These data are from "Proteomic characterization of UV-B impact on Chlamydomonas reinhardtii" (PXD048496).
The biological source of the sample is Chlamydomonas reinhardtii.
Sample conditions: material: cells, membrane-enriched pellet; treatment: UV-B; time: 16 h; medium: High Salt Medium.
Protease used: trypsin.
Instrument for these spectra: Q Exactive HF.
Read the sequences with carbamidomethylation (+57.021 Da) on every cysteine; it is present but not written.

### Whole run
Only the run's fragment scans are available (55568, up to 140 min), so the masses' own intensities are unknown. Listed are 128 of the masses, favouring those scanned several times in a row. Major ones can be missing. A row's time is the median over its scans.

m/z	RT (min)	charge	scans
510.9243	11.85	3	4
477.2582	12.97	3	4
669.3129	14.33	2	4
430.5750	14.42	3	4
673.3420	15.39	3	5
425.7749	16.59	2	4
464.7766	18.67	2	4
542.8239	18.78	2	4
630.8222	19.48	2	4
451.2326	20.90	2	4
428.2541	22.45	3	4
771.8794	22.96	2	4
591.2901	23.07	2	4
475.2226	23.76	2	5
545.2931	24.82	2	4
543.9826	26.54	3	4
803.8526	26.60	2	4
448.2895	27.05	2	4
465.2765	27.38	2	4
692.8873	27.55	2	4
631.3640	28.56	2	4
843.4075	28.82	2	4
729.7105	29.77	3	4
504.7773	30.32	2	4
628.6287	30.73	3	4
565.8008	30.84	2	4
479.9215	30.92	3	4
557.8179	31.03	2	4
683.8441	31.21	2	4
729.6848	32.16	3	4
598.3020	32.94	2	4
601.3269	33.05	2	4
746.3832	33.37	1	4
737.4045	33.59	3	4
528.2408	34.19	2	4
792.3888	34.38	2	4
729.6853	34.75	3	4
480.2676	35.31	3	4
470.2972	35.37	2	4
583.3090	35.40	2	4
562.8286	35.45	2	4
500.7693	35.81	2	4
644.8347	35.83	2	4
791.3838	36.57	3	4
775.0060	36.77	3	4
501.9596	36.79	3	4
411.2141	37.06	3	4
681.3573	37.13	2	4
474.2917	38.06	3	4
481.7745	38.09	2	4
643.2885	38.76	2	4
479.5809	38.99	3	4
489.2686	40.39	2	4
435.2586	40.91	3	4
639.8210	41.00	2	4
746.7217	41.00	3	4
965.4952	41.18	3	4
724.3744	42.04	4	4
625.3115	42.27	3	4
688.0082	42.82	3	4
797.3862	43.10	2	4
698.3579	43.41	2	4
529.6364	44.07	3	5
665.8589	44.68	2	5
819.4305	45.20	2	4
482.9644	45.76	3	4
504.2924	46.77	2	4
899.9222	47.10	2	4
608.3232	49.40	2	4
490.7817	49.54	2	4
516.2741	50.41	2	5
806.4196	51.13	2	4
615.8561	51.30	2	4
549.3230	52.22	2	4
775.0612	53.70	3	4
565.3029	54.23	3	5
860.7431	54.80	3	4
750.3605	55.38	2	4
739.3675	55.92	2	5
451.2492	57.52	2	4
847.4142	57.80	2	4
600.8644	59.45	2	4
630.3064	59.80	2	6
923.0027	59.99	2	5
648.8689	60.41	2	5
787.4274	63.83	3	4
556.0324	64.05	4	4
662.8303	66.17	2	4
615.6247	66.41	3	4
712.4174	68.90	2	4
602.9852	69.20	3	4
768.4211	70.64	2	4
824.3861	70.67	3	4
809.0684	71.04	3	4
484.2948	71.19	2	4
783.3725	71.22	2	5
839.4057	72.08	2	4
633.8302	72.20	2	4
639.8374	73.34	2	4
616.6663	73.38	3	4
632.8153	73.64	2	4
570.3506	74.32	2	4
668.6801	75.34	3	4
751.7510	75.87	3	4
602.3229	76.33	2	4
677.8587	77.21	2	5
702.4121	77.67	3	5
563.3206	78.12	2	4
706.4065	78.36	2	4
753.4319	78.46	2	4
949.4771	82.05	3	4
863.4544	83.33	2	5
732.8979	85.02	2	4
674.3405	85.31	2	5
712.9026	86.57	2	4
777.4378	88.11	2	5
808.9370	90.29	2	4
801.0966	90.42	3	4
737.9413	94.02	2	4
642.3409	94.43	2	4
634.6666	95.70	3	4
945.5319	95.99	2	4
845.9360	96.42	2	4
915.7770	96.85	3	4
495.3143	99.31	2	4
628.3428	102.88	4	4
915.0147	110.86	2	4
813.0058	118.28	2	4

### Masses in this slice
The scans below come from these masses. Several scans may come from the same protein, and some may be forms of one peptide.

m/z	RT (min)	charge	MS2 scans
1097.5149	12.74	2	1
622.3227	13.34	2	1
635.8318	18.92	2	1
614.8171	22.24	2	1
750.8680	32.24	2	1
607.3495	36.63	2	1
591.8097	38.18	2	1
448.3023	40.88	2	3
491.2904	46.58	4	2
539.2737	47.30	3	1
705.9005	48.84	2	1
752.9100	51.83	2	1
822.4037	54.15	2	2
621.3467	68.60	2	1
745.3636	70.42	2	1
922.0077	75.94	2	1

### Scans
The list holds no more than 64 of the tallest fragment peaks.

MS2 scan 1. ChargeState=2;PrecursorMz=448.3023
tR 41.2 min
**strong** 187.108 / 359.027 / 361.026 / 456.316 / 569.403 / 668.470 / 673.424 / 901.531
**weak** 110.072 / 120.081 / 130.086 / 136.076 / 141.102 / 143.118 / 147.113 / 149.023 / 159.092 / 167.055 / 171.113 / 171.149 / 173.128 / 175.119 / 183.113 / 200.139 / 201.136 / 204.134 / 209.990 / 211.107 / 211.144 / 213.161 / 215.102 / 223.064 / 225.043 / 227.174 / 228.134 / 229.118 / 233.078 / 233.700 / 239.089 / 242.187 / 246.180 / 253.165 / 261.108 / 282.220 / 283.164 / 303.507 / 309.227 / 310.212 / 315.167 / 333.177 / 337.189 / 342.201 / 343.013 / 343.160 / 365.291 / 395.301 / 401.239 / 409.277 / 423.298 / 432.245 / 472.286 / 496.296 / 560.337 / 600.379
Peak assignments:
147.113 y1
246.180 y2
456.316 y4
569.403 y5
668.470 y6
228.134 b3
130.086 y1-NH3
200.139 a3
310.212 internal VLP
409.277 internal VVLP
423.298 internal VLPL
Leading candidate: GAVVLPLVK [98%]

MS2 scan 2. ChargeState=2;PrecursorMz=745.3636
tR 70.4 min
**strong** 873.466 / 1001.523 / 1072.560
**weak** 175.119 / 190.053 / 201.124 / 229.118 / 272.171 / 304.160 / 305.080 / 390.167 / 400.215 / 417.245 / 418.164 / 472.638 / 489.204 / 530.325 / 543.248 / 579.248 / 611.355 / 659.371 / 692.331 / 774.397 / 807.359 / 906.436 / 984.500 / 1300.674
Peak assignments:
175.119 y1
304.160 y2
417.245 y3
530.325 y4
659.371 y5
774.397 y6
873.466 y7
1001.523 y8
1072.560 y9
1300.674 y11
190.053 b1
305.080 b2
418.164 b3
489.204 b4
400.215 y3-NH3
984.500 y8-NH3
390.167 a3
201.124 internal DI-CO
229.118 internal DI
Leading candidate: (ac)-M(ox)DIAQVDEIIER [99%]

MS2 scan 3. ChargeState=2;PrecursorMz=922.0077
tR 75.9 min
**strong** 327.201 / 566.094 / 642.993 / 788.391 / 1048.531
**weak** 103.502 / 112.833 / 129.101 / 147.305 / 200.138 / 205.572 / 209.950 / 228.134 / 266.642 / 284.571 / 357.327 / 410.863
Peak assignments:
788.391 y8
1048.531 y10
228.134 b2
327.201 b3
200.138 a2
Leading candidate: NIVINQIIFPESVGGSR [90%]

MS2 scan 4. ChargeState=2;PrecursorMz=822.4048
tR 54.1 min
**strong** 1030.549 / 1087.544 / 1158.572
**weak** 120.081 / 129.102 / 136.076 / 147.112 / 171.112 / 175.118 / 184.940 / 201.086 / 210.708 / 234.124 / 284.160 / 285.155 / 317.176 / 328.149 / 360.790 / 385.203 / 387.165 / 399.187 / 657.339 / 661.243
Peak assignments:
175.118 y1
1087.544 y10
1158.572 y11
201.086 b2
387.165 b3
171.112 internal VA
Leading candidate: EAWVAEQEALEAAAR [90%]

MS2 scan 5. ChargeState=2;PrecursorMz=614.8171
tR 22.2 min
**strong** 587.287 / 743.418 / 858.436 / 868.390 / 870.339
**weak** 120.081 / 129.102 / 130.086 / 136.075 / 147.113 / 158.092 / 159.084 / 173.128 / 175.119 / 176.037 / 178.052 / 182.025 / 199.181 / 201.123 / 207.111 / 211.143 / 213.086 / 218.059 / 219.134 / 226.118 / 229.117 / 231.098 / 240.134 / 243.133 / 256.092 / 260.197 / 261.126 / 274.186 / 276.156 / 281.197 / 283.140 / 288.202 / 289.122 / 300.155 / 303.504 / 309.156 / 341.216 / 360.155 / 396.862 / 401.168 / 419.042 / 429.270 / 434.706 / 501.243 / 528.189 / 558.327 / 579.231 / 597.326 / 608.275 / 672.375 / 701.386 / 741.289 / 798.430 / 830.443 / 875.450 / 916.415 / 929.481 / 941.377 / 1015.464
Peak assignments:
175.119 y1
274.186 y2
558.327 y6
672.375 y8
743.418 y9
858.436 y10
929.481 y11
229.117 b2
300.155 b3
158.092 y1-NH3
201.123 a2
Leading candidate: DLAADAGGAAAAVR [99%]

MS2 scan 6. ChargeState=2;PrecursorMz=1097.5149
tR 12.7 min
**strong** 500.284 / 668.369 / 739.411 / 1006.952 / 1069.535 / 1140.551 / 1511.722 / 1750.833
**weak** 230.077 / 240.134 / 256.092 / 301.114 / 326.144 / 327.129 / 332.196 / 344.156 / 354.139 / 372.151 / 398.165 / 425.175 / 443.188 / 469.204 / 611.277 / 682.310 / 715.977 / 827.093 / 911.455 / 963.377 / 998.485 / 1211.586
Peak assignments: none made
Leading candidate: not identified

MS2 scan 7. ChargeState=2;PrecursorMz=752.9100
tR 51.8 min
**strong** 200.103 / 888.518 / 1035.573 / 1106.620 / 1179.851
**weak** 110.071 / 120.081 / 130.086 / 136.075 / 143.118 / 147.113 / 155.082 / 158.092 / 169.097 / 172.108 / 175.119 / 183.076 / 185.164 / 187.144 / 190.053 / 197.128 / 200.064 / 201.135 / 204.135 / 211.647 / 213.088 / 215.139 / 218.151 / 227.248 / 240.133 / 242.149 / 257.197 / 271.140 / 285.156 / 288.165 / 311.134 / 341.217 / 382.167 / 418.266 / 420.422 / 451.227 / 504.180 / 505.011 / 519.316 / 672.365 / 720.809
Peak assignments:
147.113 y1
204.135 y2
418.266 y4
519.316 y5
888.518 y9
1035.573 y10
1106.620 y11
200.103 b2
271.140 b3
130.086 y1-NH3
183.076 b2-NH3
382.167 b4-NH3
172.108 a2
187.144 internal LT-CO
197.128 internal LT-H2O
215.139 internal LT
120.081 imm(F)
Leading candidate: AQAQAFANALTTIGK [99%]

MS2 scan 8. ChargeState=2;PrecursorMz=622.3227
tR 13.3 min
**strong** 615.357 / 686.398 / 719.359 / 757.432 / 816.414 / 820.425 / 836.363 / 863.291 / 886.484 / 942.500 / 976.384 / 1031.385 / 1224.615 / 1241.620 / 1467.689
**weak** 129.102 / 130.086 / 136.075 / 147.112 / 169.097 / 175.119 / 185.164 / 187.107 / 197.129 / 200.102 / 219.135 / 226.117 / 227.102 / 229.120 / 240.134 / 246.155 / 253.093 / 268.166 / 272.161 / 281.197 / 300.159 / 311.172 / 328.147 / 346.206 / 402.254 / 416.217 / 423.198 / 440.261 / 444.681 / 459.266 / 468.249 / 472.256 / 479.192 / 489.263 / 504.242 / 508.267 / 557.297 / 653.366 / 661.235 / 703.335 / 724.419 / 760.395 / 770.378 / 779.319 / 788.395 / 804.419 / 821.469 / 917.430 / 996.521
Peak assignments:
175.119 y1
246.155 y2
459.266 y5
615.357 y7
686.398 y8
757.432 y9
886.484 y10
996.521 y11-H2O
200.102 internal AAG
Leading candidate: GTAQEAAGVAAAAR [99%]

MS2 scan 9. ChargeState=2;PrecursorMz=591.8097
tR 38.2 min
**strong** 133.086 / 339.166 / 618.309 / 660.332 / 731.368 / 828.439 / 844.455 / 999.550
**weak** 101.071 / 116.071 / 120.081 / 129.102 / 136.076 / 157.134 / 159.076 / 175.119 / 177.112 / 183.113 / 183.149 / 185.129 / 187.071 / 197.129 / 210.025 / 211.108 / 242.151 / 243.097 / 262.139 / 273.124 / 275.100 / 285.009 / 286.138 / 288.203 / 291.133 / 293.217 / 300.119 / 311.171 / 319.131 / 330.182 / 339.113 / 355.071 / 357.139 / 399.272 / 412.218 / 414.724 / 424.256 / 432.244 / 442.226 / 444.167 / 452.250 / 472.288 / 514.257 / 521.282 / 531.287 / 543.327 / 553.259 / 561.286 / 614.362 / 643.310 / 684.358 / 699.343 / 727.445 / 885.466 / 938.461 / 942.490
Peak assignments:
175.119 y1
288.203 y2
531.287 y4
660.332 y5
731.368 y6
844.455 y7
211.108 b2
339.166 b3
452.250 b4
514.257 y4-NH3
643.310 y5-NH3
183.113 a2
311.171 a3
424.256 a4
157.134 internal LA-CO
185.129 internal LA
242.151 internal QL
442.226 internal QLAE
101.071 imm(Q)
Leading candidate: (pyro)-QVQLAENEIR [99%]

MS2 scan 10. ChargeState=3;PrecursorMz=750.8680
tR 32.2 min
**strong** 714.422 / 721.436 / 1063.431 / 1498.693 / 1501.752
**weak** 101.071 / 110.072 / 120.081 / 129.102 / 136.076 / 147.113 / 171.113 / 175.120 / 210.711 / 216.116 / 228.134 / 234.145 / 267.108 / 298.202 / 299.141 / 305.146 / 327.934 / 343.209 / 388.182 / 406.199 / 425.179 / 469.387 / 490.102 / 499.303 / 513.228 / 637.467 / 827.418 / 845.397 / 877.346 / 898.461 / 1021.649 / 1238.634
Peak assignments: none made
Leading candidate: unknown

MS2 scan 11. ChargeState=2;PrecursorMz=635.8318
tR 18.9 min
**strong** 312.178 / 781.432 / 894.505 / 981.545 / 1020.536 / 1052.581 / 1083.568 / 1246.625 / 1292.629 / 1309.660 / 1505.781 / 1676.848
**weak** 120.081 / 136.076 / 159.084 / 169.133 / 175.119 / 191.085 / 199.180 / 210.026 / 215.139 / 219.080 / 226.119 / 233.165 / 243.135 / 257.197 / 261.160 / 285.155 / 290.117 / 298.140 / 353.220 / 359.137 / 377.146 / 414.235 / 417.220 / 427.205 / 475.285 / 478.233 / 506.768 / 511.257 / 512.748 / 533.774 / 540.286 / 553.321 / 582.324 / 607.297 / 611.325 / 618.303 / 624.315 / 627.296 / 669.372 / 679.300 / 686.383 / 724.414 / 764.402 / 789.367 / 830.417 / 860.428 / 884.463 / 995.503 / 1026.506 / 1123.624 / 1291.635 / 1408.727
Peak assignments:
175.119 y1
312.178 y2
427.205 y3
540.286 y4
611.325 y5
724.414 y6
781.432 y7
894.505 y8
981.545 y9
1052.581 y10
1123.624 y11
219.080 b2
290.117 b3
377.146 b4
764.402 y7-NH3
226.119 b3-CH4SO
359.137 b4-H2O
191.085 a2
Leading candidate: M(ox)AASLGIAIDHR [99%]
Another precursor seems to contribute: LLGNPVPEAPVRNEQNR [z=3] - y3 417.220, y9 1083.568, y11 1309.660, y12 1408.727, y13 1505.781, y15 1676.848

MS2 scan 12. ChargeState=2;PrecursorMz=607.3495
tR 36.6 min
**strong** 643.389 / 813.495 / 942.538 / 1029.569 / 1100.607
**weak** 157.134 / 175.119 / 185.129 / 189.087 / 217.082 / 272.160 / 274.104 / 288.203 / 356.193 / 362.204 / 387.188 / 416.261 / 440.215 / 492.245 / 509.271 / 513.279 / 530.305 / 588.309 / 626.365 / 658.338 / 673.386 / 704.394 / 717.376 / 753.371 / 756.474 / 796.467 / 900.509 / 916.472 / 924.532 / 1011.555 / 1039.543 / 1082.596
Peak assignments:
175.119 y1
288.203 y2
416.261 y3
530.305 y4
643.389 y5
756.474 y6
813.495 y7
942.538 y8
1029.569 y9
1100.607 y10
185.129 b2
272.160 b3
513.279 y4-NH3
626.365 y5-NH3
796.467 y7-NH3
924.532 y8-H2O
1011.555 y9-H2O
1082.596 y10-H2O
440.215 b5-H2O
157.134 a2
189.087 internal SE-CO
217.082 internal SE
274.104 internal SEG
356.193 internal LNQ
387.188 internal SEGI
Leading candidate: IASEGILNQIR [99%]

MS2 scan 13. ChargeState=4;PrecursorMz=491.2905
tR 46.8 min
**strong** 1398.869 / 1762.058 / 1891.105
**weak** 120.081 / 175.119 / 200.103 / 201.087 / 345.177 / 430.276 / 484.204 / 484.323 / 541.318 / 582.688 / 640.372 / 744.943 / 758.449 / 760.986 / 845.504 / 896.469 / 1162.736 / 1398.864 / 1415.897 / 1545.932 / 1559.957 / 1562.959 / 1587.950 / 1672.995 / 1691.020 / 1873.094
Peak assignments:
175.119 y1
484.323 y4
1162.736 y11
1415.897 y13
1562.959 y14
1691.020 y15
1762.058 y16
1891.105 y17
201.087 b2
1398.869 y13-NH3
1545.932 y14-NH3
1873.094 y17-H2O
200.103 internal AQ
120.081 imm(F)
Leading candidate: AEAQFPRPAAGLLRPIVR [90%]

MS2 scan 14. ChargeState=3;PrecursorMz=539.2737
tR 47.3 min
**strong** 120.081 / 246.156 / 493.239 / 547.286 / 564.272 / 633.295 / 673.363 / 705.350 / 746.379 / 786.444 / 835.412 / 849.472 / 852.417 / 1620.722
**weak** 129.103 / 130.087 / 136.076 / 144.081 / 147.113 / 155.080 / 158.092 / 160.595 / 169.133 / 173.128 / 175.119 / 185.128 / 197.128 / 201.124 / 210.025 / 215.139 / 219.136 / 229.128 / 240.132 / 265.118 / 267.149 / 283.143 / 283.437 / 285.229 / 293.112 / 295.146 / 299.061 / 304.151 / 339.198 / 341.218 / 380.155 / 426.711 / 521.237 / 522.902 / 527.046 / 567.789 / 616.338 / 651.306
Peak assignments:
175.119 y1
547.286 y4
705.350 y6
852.417 y7
426.711 y7²⁺
380.155 b3
493.239 b4
564.272 b5
651.306 b6
158.092 y1-NH3
633.295 b6-H2O
746.379 b7-H2O
173.128 internal SI-CO
185.128 internal LA
201.124 internal SI
120.081 imm(F)
Leading candidate: (ac)-AEHLASIFGTEKDR [99%]

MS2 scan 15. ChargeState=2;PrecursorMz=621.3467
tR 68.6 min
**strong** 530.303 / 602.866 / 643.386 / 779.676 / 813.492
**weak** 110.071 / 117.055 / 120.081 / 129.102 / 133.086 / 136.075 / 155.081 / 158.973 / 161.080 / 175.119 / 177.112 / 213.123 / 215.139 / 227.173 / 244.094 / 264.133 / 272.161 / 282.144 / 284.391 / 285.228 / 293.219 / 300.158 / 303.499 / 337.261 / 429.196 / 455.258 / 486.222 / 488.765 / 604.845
Compared with scan 12, the neutral mass is about 27.99 Da heavier. Recurring here: that scan's y1, y4, y5 and y7. Moved by the same mass: that scan's b2 to 213.123, b3 to 300.158.
Peak assignments:
175.119 y1
530.303 y4
643.386 y5
813.492 y7
213.123 b2
300.158 b3
429.196 b4
486.222 b5
282.144 b3-H2O
272.161 a3
227.173 internal IL
Leading candidate: (fo)-IASEGILNQIR [90%]

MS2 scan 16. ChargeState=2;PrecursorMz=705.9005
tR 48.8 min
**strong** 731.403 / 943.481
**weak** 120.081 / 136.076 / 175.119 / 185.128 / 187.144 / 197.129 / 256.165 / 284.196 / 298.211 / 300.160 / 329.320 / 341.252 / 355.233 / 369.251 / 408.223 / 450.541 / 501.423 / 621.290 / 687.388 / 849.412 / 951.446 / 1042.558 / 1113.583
Peak assignments:
175.119 y1
731.403 y7
943.481 y9
1042.558 y10
1113.583 y11
185.128 b2
298.211 b3
369.251 b4
341.252 a4
197.129 internal VP
256.165 internal ALA
284.196 internal LAV
355.233 internal ALAV
Leading candidate: IALAVPDSGGIIER [90%]

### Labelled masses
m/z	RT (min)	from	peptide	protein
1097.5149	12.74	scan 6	unlabelled	-
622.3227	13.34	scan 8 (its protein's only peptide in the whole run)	GTAQEAAGVAAAAR	Uncharacterized protein (A0A2K3E5H3) (rests on one peptide)
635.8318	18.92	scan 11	M(ox)AASLGIAIDHR	60S ribosomal protein L13 (A8IUV7)
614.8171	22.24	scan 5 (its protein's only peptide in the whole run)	DLAADAGGAAAAVR	Glutathione synthetase (A0A2K3CPI0) (rests on one peptide)
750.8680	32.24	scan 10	unlabelled	-
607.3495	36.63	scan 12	IASEGILNQIR	Large ribosomal subunit protein bL9c (A0A2K3D5T7)
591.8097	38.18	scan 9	(pyro)-QVQLAENEIR	Serine/threonine-protein phosphatase (Q9XGU3)
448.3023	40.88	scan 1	GAVVLPLVK	60S ribosomal protein L13 (A8IUV7)
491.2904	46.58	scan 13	AEAQFPRPAAGLLRPIVR	60S ribosomal protein L13 (A8IUV7)
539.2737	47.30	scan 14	(ac)-AEHLASIFGTEKDR	Uncharacterized protein (A8HYQ9)
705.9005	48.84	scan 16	IALAVPDSGGIIER	Beta-adaptin appendage C-terminal subdomain domain-containing protein (A0A2K3DSP0)
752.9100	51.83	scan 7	AQAQAFANALTTIGK	Large ribosomal subunit protein bL9c (A0A2K3D5T7)
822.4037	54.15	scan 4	EAWVAEQEALEAAAR	Uncharacterized protein (A0A2K3DTE3)
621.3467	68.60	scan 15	(fo)-IASEGILNQIR	Large ribosomal subunit protein bL9c (A0A2K3D5T7)
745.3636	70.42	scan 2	(ac)-M(ox)DIAQVDEIIER	Serine/threonine-protein phosphatase (Q9XGU3)
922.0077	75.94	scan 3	NIVINQIIFPESVGGSR	ARSA2

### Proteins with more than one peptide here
- Scans 1, 11 and 13: 3 peptides of 60S ribosomal protein L13 (CHLRE_14g630100v5, A8IUV7). These scans cover residues 42-59, 89-100 and 151-159 of its 218 residues.
- Scans 2 and 9: 2 peptides of Serine/threonine-protein phosphatase (CHLRE_06g292550v5, Q9XGU3). These scans cover residues 1-12 and 24-33 of its 304 residues.
- Scans 7, 12 and 15: 2 peptides of Large ribosomal subunit protein bL9c (CHLRE_12g556050v5, A0A2K3D5T7). These scans cover residues 74-84 and 99-113 of its 200 residues.